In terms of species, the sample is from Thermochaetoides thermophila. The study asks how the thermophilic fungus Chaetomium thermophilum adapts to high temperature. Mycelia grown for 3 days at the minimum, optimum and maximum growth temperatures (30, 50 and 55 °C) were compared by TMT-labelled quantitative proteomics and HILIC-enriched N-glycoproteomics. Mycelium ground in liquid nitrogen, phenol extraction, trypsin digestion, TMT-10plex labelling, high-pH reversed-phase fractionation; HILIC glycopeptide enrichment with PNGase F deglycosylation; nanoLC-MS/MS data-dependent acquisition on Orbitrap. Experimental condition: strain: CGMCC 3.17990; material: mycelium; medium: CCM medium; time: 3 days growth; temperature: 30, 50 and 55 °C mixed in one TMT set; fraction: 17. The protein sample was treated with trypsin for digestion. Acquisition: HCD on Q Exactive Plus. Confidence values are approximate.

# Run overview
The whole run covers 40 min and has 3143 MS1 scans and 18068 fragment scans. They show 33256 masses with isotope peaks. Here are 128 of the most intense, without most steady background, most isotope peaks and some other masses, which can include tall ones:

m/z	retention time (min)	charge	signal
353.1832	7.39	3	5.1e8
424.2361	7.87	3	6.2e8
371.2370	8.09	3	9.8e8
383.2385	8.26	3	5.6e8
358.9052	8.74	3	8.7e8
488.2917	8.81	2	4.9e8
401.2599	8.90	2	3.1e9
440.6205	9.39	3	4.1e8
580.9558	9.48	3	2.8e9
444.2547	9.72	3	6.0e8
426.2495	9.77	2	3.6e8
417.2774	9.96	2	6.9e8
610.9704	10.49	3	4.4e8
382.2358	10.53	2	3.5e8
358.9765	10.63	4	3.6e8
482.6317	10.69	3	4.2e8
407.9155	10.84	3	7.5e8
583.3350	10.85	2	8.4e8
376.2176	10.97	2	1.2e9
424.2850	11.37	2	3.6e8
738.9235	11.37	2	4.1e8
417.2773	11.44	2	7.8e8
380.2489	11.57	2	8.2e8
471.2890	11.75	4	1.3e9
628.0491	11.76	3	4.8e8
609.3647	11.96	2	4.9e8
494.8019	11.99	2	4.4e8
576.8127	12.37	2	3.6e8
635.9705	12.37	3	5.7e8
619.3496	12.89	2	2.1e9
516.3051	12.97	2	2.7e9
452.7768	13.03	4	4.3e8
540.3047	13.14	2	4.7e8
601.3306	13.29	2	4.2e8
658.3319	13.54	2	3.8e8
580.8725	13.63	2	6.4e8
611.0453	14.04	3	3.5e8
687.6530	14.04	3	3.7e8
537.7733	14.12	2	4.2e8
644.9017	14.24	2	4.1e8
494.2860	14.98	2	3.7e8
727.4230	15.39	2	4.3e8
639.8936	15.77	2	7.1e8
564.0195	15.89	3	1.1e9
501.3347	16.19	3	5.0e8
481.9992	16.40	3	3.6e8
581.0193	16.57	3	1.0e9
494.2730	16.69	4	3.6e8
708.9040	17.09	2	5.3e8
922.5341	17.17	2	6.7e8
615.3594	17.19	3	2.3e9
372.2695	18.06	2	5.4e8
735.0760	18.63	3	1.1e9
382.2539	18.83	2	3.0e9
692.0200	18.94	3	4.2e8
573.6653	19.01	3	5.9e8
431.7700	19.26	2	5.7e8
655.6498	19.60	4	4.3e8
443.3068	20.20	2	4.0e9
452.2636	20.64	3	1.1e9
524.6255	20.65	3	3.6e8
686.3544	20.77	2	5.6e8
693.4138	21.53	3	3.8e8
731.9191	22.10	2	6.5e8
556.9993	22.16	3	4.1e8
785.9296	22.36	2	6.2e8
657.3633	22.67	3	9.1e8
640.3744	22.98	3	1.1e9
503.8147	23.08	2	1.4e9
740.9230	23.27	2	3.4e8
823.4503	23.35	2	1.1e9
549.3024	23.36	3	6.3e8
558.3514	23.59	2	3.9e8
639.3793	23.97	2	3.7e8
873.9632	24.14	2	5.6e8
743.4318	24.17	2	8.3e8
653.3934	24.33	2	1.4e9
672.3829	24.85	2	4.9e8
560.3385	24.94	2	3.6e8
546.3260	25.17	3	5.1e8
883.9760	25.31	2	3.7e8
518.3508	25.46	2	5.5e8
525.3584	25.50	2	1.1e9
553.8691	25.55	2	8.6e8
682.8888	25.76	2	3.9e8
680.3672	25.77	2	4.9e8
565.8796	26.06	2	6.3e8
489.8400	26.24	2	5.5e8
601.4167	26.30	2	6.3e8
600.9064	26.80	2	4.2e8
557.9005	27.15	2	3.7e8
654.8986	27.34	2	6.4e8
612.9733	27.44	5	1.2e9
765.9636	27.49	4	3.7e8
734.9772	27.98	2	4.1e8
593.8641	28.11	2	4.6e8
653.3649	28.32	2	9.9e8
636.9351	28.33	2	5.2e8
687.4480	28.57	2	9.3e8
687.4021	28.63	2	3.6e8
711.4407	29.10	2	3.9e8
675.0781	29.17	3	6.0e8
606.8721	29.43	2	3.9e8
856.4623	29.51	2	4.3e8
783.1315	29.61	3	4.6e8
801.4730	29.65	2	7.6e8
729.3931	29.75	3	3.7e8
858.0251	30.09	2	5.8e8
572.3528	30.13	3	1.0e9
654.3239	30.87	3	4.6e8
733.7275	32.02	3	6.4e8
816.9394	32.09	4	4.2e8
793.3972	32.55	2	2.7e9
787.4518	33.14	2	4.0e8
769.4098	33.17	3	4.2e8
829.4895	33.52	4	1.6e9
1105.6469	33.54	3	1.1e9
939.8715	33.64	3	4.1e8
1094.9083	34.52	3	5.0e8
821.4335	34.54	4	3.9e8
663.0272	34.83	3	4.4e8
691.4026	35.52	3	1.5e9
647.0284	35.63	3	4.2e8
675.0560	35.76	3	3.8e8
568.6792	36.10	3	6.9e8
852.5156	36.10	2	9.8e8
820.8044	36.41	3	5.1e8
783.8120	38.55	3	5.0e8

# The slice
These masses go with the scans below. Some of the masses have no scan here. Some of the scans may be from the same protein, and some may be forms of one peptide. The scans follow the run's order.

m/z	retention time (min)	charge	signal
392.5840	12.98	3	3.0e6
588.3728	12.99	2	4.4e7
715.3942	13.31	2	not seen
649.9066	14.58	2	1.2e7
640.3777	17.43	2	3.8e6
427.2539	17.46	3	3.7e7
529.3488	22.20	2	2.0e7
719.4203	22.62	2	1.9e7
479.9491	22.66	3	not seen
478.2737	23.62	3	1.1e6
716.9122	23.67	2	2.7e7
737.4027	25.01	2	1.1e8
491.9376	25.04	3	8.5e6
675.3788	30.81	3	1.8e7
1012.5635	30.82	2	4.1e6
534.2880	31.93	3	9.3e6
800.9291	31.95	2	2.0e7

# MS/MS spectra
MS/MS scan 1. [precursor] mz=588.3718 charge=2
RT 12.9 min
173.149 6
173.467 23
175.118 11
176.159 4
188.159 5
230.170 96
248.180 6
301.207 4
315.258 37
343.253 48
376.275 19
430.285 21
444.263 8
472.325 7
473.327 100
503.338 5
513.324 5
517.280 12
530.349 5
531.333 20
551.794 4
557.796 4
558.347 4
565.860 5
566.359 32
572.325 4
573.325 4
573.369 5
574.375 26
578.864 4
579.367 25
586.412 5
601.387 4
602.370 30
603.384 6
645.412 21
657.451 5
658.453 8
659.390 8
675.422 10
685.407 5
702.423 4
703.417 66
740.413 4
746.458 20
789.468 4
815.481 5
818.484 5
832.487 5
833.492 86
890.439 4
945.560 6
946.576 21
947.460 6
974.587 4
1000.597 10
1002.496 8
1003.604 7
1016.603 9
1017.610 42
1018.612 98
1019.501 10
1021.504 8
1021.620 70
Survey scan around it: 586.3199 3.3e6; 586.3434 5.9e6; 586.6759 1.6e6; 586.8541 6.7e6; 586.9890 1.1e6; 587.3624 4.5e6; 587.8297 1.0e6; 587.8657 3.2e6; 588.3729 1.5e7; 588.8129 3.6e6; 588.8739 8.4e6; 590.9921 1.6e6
Best hit: (tmt)-ISTATPK(tmt) (99%)
From: RRM domain-containing protein (CTHT_0055850, G0SC42, Chaetomium thermophilum)
What each peak is:
230.170 → intact tag
315.258 → a1
343.253 → b1
376.275 → y1
430.285 → b2
473.327 → y2
503.338 → a3
513.324 → b3-H2O
531.333 → b3
574.375 → y3
579.367 → p-H2O++
602.370 → b4
645.412 → y4
675.422 → a5
685.407 → b5-H2O
703.417 → b5
746.458 → y5
815.481 → y6-H2O
833.492 → y6

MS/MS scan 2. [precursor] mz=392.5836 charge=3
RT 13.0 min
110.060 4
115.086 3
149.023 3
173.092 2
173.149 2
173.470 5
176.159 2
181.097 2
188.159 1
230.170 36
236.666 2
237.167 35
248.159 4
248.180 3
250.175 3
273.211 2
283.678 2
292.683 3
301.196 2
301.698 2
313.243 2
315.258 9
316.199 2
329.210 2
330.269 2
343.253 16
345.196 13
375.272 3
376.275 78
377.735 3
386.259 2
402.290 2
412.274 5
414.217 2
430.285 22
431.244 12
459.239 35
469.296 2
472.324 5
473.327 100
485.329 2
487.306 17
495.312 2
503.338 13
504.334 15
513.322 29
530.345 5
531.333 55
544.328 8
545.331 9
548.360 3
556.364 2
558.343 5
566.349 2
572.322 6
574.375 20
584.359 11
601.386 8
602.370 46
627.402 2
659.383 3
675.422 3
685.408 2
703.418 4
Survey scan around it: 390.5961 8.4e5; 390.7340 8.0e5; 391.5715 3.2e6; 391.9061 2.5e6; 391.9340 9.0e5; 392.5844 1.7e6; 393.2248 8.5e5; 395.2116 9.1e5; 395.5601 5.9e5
The same neutral mass as scan 1, at another charge and at about the same time. The peaks in common include scan 1's b1, b2, b3, b4, b5, y1, y2 and y3.
Best hit: (tmt)-ISTATPK(tmt) (99%)
From: RRM domain-containing protein (CTHT_0055850, G0SC42, Chaetomium thermophilum)
What each peak is:
173.092 → TA internal
230.170 → intact tag
237.167 → y2++
315.258 → a1
343.253 → b1
376.275 → y1
402.290 → a2
412.274 → b2-H2O
430.285 → b2
473.327 → y2
503.338 → a3
513.322 → b3-H2O
531.333 → b3
556.364 → y3-H2O
574.375 → y3
584.359 → b4-H2O
602.370 → b4
627.402 → y4-H2O
675.422 → a5
685.408 → b5-H2O
703.418 → b5

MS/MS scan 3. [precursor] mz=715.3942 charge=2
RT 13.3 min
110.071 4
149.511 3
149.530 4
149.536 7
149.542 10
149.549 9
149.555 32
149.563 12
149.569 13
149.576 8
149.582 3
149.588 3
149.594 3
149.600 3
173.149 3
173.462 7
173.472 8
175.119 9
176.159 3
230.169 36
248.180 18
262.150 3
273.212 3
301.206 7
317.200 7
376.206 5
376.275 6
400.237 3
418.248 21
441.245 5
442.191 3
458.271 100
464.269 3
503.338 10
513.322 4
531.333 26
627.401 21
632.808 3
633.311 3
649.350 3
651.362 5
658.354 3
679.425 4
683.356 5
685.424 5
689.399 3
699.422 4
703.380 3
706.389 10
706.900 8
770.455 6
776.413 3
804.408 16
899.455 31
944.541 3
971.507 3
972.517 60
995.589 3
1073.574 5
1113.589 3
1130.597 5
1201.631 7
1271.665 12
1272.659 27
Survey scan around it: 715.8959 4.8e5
Best hit: (tmt)-STIPAASDPVSR (99%)
From: TAP42-like protein (CTHT_0032550, G0S579, Chaetomium thermophilum)
What each peak is:
175.119 → y1
230.169 → intact tag
262.150 → y2
317.200 → b1
400.237 → b2-H2O
418.248 → b2
441.245 → y4-NH3
442.191 → PAASD internal
458.271 → y4
503.338 → a3
513.322 → b3-H2O
531.333 → b3
699.422 → b5
706.389 → p-H2O++
770.455 → b6
899.455 → y9
972.517 → b8
1113.589 → y11

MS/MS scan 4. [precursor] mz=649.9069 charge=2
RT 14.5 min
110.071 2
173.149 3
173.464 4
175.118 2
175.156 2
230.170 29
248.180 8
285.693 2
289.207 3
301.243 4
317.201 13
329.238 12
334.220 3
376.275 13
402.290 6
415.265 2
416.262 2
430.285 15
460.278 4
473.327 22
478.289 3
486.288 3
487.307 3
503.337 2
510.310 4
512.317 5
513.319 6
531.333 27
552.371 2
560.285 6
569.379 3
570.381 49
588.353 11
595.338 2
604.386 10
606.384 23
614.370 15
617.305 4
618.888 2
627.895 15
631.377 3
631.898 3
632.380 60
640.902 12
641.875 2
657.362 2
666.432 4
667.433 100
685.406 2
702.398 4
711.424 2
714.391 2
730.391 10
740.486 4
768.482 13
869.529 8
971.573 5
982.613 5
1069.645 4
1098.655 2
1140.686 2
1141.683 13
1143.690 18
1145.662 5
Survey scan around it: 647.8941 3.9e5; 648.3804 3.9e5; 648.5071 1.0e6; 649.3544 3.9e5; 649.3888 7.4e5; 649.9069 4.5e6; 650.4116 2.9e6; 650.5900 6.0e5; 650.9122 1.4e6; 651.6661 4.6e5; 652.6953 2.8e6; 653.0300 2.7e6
Best hit: (tmt)-SLTTPPPK(tmt) (99%)
From: N-terminal acetyltransferase-like protein (CTHT_0031530, G0S4M4, Chaetomium thermophilum)
What each peak is:
230.170 → intact tag
289.207 → a1
317.201 → b1
334.220 → y4++
376.275 → y1
402.290 → a2
430.285 → b2
473.327 → y2
503.337 → a3
513.319 → b3-H2O
531.333 → b3
552.371 → y3-H2O
570.381 → y3
604.386 → a4
614.370 → b4-H2O
632.380 → b4
640.902 → p-H2O++
667.433 → y4
711.424 → b5-H2O
768.482 → y5
869.529 → y6
982.613 → y7

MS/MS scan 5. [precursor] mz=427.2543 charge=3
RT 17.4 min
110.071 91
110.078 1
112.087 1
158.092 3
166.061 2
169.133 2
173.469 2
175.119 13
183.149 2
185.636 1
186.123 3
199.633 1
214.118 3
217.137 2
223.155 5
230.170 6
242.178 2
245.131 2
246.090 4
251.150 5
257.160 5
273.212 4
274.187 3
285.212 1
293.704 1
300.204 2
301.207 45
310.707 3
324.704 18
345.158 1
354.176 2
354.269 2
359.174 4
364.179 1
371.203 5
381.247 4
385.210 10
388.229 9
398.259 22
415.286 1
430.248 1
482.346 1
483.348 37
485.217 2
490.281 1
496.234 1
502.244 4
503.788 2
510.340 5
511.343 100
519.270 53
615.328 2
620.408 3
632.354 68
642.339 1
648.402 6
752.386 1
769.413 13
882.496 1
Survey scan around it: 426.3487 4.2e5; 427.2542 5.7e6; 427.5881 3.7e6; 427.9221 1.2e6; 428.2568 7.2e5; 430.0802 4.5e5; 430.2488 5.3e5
Best hit: (tmt)-APIHLMNVR (99%)
From: UBX domain-containing protein (CTHT_0069140, G0SH90, Chaetomium thermophilum)
What each peak is:
110.071 → immonium H
112.087 → immonium R-NH3
158.092 → y1-NH3
175.119 → y1
186.123 → NV-CO internal
214.118 → NV internal
217.137 → LM-CO internal
223.155 → IH-CO internal
230.170 → intact tag
245.131 → LM internal
246.090 → MN internal
251.150 → IH internal
257.160 → y2-NH3
273.212 → a1
274.187 → y2
301.207 → b1
324.704 → b4++
345.158 → MNV internal
359.174 → LMN internal
371.203 → y3-NH3
381.247 → b5++
385.210 → y6++
388.229 → y3
398.259 → b2
483.348 → a3
490.281 → y8++
496.234 → HLMN internal
502.244 → y4-NH3
503.788 → b7++
511.343 → b3
519.270 → y4
615.328 → y5-NH3
620.408 → a4
632.354 → y5
648.402 → b4
752.386 → y6-NH3
769.413 → y6
882.496 → y7

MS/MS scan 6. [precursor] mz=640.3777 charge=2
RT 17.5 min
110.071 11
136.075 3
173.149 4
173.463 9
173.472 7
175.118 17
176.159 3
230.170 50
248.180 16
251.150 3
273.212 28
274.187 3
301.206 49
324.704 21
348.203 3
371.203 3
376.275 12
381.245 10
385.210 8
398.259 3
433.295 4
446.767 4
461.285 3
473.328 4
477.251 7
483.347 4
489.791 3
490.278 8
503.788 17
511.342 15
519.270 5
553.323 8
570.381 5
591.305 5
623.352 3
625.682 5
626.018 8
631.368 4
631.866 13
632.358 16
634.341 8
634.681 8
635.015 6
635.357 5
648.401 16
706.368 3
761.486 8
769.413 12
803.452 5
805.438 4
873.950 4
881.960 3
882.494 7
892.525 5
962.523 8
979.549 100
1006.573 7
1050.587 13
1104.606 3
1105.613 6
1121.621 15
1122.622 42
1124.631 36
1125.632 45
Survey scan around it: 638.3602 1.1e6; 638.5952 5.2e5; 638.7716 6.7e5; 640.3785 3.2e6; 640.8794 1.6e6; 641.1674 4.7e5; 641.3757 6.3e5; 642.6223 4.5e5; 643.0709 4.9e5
The same neutral mass as scan 5, at another charge and at about the same time. The peaks in common include that scan's y1, y2, y4, y5, y6, y6++, y7 and y8++.
Best hit: (tmt)-APIHLMNVR (99%)
From: UBX domain-containing protein (CTHT_0069140, G0SH90, Chaetomium thermophilum)
What each peak is:
110.071 → immonium H
175.118 → y1
230.170 → intact tag
251.150 → IH internal
273.212 → a1
274.187 → y2
301.206 → b1
324.704 → b4++
348.203 → PIH internal
371.203 → y3-NH3
381.245 → b5++
385.210 → y6++
398.259 → b2
446.767 → b6++
461.285 → PIHL internal
483.347 → a3
490.278 → y8++
503.788 → b7++
511.342 → b3
519.270 → y4
553.323 → b8++
631.368 → p-H2O++
631.866 → p-NH3++
632.358 → y5
648.401 → b4
706.368 → PIHLMN internal
761.486 → b5
769.413 → y6
882.494 → y7
892.525 → b6
962.523 → y8-NH3
979.549 → y8
1006.573 → b7

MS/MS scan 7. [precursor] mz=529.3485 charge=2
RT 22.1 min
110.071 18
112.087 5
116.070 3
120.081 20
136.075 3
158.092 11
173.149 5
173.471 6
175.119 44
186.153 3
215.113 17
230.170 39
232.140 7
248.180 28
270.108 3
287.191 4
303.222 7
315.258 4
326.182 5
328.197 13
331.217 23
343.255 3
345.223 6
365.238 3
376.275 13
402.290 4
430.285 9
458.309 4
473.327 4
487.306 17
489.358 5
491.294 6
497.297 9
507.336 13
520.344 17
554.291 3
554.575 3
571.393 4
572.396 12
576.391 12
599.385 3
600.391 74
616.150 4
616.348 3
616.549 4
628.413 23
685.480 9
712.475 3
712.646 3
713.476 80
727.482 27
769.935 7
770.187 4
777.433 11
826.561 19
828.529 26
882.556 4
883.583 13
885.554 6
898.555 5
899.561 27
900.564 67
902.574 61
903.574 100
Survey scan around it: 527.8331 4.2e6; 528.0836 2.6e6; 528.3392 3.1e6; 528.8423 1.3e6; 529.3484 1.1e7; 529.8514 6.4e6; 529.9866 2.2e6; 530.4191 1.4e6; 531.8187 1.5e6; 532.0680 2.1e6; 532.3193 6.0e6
Best hit: (tmt)-TVGLIIGR (99%)
From: K Homology domain-containing protein (CTHT_0000680, G0RYV2, Chaetomium thermophilum)
What each peak is:
112.087 → immonium R-NH3
158.092 → y1-NH3
175.119 → y1
215.113 → y2-NH3
230.170 → intact tag
232.140 → y2
303.222 → a1
328.197 → y3-NH3
331.217 → b1
345.223 → y3
402.290 → a2
430.285 → b2
458.309 → y4
487.306 → b3
520.344 → p-H2O++
571.393 → y5
572.396 → a4
600.391 → b4
628.413 → y6
685.480 → a5
713.476 → b5
727.482 → y7
826.561 → b6
883.583 → b7

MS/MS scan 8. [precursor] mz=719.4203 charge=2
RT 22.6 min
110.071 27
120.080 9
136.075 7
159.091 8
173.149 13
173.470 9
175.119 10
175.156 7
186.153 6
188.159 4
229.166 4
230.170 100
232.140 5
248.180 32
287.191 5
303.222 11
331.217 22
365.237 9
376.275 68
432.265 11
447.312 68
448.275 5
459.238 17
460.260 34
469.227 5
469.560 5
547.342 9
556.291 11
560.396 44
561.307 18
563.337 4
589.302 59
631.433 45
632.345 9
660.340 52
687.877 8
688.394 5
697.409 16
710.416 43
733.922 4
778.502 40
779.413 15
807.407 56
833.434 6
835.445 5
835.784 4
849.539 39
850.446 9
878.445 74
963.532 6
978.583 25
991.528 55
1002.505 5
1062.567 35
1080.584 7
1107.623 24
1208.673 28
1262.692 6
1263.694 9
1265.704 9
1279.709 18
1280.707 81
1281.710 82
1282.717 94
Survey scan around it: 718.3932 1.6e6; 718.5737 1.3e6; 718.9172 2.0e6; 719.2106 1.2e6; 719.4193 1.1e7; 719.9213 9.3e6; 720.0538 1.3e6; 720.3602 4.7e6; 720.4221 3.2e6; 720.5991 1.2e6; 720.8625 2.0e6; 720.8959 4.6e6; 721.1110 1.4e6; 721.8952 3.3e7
Best hit: (tmt)-TEEAFALAK(tmt) (99%)
From: N-terminal acetyltransferase-like protein (CTHT_0031530, G0S4M4, Chaetomium thermophilum)
What each peak is:
120.080 → immonium F
230.170 → intact tag
303.222 → a1
331.217 → b1
376.275 → y1
432.265 → a2
447.312 → y2
460.260 → b2
560.396 → y3
561.307 → a3
589.302 → b3
631.433 → y4
632.345 → a4
660.340 → b4
710.416 → p-H2O++
778.502 → y5
779.413 → a5
807.407 → b5
849.539 → y6
850.446 → a6
878.445 → b6
963.532 → a7
978.583 → y7
991.528 → b7
1062.567 → b8
1107.623 → y8

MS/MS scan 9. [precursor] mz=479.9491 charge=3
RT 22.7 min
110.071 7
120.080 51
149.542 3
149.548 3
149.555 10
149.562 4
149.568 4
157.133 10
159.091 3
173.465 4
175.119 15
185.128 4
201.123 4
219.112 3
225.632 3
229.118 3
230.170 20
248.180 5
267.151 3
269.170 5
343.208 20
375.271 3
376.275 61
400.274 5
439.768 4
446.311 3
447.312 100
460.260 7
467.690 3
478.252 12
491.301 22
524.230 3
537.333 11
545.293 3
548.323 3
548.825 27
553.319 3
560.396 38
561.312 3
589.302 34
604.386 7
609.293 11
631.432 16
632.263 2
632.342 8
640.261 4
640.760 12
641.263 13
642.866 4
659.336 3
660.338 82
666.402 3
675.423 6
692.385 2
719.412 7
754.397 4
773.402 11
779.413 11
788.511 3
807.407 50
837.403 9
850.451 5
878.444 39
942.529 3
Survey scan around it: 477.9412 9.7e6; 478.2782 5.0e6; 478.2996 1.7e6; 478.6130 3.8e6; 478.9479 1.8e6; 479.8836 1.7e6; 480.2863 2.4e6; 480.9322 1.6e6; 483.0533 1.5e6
The same neutral mass as scan 8, in a different charge state and at about the same time. Recurring here: that scan's b3, b4, b5, b6, y1, y2, y3 and y4.
Best hit: (tmt)-TEEAFALAK(tmt) (99%)
From: N-terminal acetyltransferase-like protein (CTHT_0031530, G0S4M4, Chaetomium thermophilum)
What each peak is:
120.080 → immonium F
157.133 → AL-CO internal
185.128 → AL internal
219.112 → AF internal
230.170 → intact tag
376.275 → y1
447.312 → y2
460.260 → b2
560.396 → y3
561.312 → a3
589.302 → b3
631.432 → y4
632.342 → a4
660.338 → b4
779.413 → a5
807.407 → b5
850.451 → a6
878.444 → b6

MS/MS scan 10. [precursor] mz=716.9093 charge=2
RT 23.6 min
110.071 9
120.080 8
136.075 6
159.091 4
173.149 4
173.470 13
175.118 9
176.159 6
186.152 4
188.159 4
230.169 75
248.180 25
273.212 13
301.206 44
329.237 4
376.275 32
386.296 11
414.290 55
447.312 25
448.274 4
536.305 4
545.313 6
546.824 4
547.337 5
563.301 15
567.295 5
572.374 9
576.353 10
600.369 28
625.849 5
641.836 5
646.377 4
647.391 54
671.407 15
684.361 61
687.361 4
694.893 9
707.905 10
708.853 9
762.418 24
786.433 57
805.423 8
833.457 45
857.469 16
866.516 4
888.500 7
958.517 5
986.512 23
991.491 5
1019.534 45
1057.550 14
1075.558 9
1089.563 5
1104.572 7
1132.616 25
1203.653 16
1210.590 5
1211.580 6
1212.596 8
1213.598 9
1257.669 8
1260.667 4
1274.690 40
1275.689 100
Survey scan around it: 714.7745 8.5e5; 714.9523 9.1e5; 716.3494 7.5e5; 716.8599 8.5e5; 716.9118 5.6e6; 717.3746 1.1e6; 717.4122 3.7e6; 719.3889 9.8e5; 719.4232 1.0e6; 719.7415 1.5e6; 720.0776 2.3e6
Best hit: (tmt)-ALWADAEAK(tmt) (99%)
From: TAP42-like protein (CTHT_0032550, G0S579, Chaetomium thermophilum)
What each peak is:
159.091 → immonium W
230.169 → intact tag
273.212 → a1
301.206 → b1
376.275 → y1
386.296 → a2
414.290 → b2
447.312 → y2
572.374 → a3
576.353 → y3
600.369 → b3
647.391 → y4
671.407 → b4
707.905 → p-H2O++
762.418 → y5
786.433 → b5
833.457 → y6
857.469 → b6
958.517 → a7
986.512 → b7
1019.534 → y7
1057.550 → b8
1132.616 → y8

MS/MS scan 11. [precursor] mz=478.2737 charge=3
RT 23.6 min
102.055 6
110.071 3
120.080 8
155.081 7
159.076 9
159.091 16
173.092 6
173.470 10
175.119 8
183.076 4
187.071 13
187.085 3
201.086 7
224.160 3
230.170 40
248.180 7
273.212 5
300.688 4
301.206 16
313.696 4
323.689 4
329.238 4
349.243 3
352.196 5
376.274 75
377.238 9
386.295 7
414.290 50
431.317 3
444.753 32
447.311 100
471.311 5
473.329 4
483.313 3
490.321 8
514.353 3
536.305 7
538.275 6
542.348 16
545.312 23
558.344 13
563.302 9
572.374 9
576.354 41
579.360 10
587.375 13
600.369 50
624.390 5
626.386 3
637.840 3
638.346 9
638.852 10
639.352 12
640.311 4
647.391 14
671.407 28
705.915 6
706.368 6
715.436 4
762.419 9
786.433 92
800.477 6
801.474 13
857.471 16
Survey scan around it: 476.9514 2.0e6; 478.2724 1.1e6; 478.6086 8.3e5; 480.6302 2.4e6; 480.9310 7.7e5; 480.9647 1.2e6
The same neutral mass as scan 10, in a different charge state and at about the same time. Shared peaks include scan 10's b4, b5, b6, y1, y2, y3, y4 and y5.
Best hit: (tmt)-ALWADAEAK(tmt) (90%)
From: TAP42-like protein (CTHT_0032550, G0S579, Chaetomium thermophilum)
What each peak is:
102.055 → immonium E
159.076 → AD-CO internal
159.091 → immonium W
173.092 → AE-CO internal
183.076 → AE-H2O internal
187.071 → AD internal
201.086 → AE internal
224.160 → y2++
230.170 → intact tag
273.212 → a1
301.206 → b1
376.274 → y1
386.295 → a2
414.290 → b2
447.311 → y2
558.344 → y3-H2O
572.374 → a3
576.354 → y3
600.369 → b3
647.391 → y4
671.407 → b4
762.419 → y5
786.433 → b5
857.471 → b6

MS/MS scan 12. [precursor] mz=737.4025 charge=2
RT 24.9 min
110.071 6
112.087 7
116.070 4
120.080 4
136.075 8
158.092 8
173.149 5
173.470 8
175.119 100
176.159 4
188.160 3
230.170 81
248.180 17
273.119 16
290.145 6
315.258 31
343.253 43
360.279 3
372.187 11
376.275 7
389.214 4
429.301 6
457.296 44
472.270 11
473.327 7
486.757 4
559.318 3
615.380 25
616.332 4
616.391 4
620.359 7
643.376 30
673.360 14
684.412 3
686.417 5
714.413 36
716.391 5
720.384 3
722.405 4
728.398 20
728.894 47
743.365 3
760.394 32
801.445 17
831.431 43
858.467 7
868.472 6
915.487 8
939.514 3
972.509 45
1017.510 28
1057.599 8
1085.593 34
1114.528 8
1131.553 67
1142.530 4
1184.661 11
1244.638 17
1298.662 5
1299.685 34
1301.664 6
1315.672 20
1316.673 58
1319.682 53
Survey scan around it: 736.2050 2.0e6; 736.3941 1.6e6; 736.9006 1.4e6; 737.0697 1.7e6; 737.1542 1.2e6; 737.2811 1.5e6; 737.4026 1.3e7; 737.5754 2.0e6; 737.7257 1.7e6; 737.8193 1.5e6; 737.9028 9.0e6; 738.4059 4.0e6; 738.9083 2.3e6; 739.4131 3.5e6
Best hit: (tmt)-LNWASGGGLVDR (99%)
From: RRM domain-containing protein (CTHT_0055850, G0SC42, Chaetomium thermophilum)
What each peak is:
112.087 → immonium R-NH3
158.092 → y1-NH3
175.119 → y1
230.170 → intact tag
273.119 → y2-NH3
290.145 → y2
315.258 → a1
343.253 → b1
372.187 → y3-NH3
389.214 → y3
429.301 → a2
457.296 → b2
559.318 → y5
615.380 → a3
643.376 → b3
673.360 → y7
686.417 → a4
714.413 → b4
728.398 → p-H2O++
728.894 → p-NH3++
743.365 → y8-NH3
760.394 → y8
801.445 → b5
831.431 → y9
858.467 → b6
915.487 → b7
972.509 → b8
1017.510 → y10
1057.599 → a9
1085.593 → b9
1114.528 → y11-NH3
1131.553 → y11
1184.661 → b10
1299.685 → b11

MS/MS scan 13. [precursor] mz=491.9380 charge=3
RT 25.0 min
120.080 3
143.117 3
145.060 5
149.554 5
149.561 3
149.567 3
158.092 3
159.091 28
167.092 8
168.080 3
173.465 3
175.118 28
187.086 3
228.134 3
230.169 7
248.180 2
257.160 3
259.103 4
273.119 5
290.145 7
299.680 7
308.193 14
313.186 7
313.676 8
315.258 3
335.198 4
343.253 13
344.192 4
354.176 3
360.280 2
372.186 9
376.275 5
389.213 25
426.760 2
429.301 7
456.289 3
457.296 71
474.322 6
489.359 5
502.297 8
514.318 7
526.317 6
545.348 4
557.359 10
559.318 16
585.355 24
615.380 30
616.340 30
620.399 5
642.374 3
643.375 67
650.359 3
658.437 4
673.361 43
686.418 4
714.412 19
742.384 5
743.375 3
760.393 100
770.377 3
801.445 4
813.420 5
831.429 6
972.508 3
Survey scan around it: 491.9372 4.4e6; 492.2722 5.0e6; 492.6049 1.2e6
The same neutral mass as scan 12, in a different charge state and at about the same time. The peaks in common include that scan's b8, y1, y2, y3, y5, y7, y8 and y9.
Best hit: (tmt)-LNWASGGGLVDR (99%)
From: RRM domain-containing protein (CTHT_0055850, G0SC42, Chaetomium thermophilum)
What each peak is:
145.060 → SG internal
158.092 → y1-NH3
159.091 → immonium W
175.118 → y1
228.134 → GGL internal
230.169 → intact tag
259.103 → SGGG internal
273.119 → y2-NH3
290.145 → y2
315.258 → a1
343.253 → b1
372.186 → y3-NH3
389.213 → y3
429.301 → a2
457.296 → b2
502.297 → y4
559.318 → y5
615.380 → a3
616.340 → y6
643.375 → b3
673.361 → y7
686.418 → a4
714.412 → b4
742.384 → y8-H2O
760.393 → y8
801.445 → b5
813.420 → y9-H2O
831.429 → y9
972.508 → b8

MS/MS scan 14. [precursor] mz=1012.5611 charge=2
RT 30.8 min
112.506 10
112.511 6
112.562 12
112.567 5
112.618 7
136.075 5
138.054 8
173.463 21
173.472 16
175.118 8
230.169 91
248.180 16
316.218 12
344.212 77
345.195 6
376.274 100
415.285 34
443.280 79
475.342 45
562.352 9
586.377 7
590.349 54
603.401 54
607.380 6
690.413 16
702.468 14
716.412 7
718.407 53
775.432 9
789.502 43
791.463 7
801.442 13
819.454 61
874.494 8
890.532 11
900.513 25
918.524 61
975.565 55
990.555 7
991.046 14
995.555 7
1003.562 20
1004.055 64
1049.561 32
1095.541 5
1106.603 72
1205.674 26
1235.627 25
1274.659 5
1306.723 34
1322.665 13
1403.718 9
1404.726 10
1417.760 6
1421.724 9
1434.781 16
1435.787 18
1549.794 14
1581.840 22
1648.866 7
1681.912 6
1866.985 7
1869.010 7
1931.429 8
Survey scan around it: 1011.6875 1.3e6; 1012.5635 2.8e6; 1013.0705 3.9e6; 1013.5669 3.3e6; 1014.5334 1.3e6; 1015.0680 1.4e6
Best hit: (tmt)-NVFQTVMGESVQVK(tmt) (99%)
From: RRM domain-containing protein (CTHT_0055850, G0SC42, Chaetomium thermophilum)
What each peak is:
230.169 → intact tag
316.218 → a1
344.212 → b1
376.274 → y1
415.285 → a2
443.280 → b2
475.342 → y2
562.352 → a3
586.377 → y3-NH3
590.349 → b3
603.401 → y3
690.413 → a4
702.468 → y4
718.407 → b4
789.502 → y5
791.463 → a5
801.442 → b5-H2O
819.454 → b5
890.532 → a6
900.513 → b6-H2O
918.524 → b6
975.565 → y7
1003.562 → p-H2O++
1004.055 → p-NH3++
1049.561 → b7
1205.674 → y9
1235.627 → b9
1306.723 → y10
1322.665 → b10
1403.718 → b11-H2O
1404.726 → b11-H2O isotope
1417.760 → y11-NH3
1421.724 → b11
1434.781 → y11
1435.787 → y11 isotope
1549.794 → b12
1581.840 → y12
1648.866 → b13

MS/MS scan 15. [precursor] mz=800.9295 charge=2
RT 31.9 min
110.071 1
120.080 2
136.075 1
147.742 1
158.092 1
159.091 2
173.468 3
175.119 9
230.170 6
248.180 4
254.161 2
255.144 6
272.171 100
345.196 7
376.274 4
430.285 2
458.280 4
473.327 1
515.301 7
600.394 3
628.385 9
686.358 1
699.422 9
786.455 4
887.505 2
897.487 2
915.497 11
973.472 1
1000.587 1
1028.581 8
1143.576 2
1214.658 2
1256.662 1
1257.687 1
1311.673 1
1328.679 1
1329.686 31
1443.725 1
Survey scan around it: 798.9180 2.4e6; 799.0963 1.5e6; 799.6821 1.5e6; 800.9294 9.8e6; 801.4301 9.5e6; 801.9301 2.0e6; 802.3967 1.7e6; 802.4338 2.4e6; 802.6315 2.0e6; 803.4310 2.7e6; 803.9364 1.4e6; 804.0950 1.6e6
Best hit: (tmt)-DLGIASELWDPR (99%)
From: Mitochondrial genome maintenance protein MGM101 (CTHT_0044670, G0S960, Chaetomium thermophilum)
What each peak is:
158.092 → y1-NH3
159.091 → immonium W
175.119 → y1
230.170 → intact tag
254.161 → y2-H2O
255.144 → y2-NH3
272.171 → y2
345.196 → b1
430.285 → a2
458.280 → b2
515.301 → b3
600.394 → a4
628.385 → b4
686.358 → y5
699.422 → b5
786.455 → b6
887.505 → a7
897.487 → b7-H2O
915.497 → b7
973.472 → y8
1000.587 → a8
1028.581 → b8
1143.576 → y10
1214.658 → b9
1256.662 → y11
1311.673 → b10-H2O
1329.686 → b10

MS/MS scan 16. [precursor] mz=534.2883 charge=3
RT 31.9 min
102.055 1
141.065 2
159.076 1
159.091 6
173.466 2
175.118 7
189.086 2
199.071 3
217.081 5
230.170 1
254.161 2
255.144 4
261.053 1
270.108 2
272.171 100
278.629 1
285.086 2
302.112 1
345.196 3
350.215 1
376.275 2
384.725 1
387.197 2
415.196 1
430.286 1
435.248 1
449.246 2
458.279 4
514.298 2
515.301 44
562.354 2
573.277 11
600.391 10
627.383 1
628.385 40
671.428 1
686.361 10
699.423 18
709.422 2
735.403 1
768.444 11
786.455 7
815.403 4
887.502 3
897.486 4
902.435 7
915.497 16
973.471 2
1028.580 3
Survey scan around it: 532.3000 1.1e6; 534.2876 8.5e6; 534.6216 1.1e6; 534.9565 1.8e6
Same neutral mass as scan 15, at another charge and at about the same time. The peaks in common include that scan's b5, b6, b7, b8, y1, y2, y5 and y8.
Best hit: (tmt)-DLGIASELWDPR (99%)
From: Mitochondrial genome maintenance protein MGM101 (CTHT_0044670, G0S960, Chaetomium thermophilum)
What each peak is:
102.055 → immonium E
141.065 → AS-H2O internal
159.076 → AS internal
159.091 → immonium W
175.118 → y1
189.086 → SE-CO internal
199.071 → SE-H2O internal
217.081 → SE internal
230.170 → intact tag
254.161 → y2-H2O
255.144 → y2-NH3
272.171 → y2
278.629 → y4-NH3++
302.112 → WD internal
345.196 → b1
387.197 → y3
415.196 → LWD internal
430.286 → a2
458.279 → b2
515.301 → b3
573.277 → y4
600.391 → a4
628.385 → b4
671.428 → a5
686.361 → y5
699.423 → b5
768.444 → b6-H2O
786.455 → b6
815.403 → y6
887.502 → a7
897.486 → b7-H2O
902.435 → y7
915.497 → b7
973.471 → y8
1028.580 → b8

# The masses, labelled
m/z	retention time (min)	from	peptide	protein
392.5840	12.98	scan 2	(tmt)-ISTATPK(tmt)	RRM domain-containing protein (G0SC42)
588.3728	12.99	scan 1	(tmt)-ISTATPK(tmt)	RRM domain-containing protein (G0SC42)
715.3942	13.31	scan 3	(tmt)-STIPAASDPVSR	TAP42-like protein (G0S579)
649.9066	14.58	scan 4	(tmt)-SLTTPPPK(tmt)	N-terminal acetyltransferase-like protein (G0S4M4)
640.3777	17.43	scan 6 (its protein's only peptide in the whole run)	(tmt)-APIHLMNVR	UBX domain-containing protein (G0SH90) (rests on one peptide)
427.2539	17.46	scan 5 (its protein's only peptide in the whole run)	(tmt)-APIHLMNVR	UBX domain-containing protein (G0SH90) (rests on one peptide)
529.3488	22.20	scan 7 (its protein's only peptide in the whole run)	(tmt)-TVGLIIGR	K Homology domain-containing protein (G0RYV2) (rests on one peptide)
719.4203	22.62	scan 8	(tmt)-TEEAFALAK(tmt)	N-terminal acetyltransferase-like protein (G0S4M4)
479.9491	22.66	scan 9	(tmt)-TEEAFALAK(tmt)	N-terminal acetyltransferase-like protein (G0S4M4)
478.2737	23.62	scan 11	(tmt)-ALWADAEAK(tmt)	TAP42-like protein (G0S579)
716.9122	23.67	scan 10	(tmt)-ALWADAEAK(tmt)	TAP42-like protein (G0S579)
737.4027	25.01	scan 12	(tmt)-LNWASGGGLVDR	RRM domain-containing protein (G0SC42)
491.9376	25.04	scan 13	(tmt)-LNWASGGGLVDR	RRM domain-containing protein (G0SC42)
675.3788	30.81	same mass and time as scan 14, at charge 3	(tmt)-NVFQTVMGESVQVK(tmt)	RRM domain-containing protein (G0SC42)
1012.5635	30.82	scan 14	(tmt)-NVFQTVMGESVQVK(tmt)	RRM domain-containing protein (G0SC42)
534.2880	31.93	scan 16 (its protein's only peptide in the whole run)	(tmt)-DLGIASELWDPR	Mitochondrial genome maintenance protein MGM101 (G0S960) (rests on one peptide)
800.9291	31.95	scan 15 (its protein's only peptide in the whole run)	(tmt)-DLGIASELWDPR	Mitochondrial genome maintenance protein MGM101 (G0S960) (rests on one peptide)

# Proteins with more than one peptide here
- Scans 1, 2, 12, 13 and 14: 3 peptides of RRM domain-containing protein (CTHT_0055850, G0SC42, Chaetomium thermophilum). These scans cover residues 59-72, 115-126 and 208-214 of its 393 residues.
- Scans 3, 10 and 11: 2 peptides of TAP42-like protein (CTHT_0032550, G0S579, Chaetomium thermophilum). These scans cover residues 9-17 and 138-149 of its 379 residues.
- Scans 4, 8 and 9: 2 peptides of N-terminal acetyltransferase-like protein (CTHT_0031530, G0S4M4, Chaetomium thermophilum). These scans cover residues 59-67 and 174-181 of its 744 residues.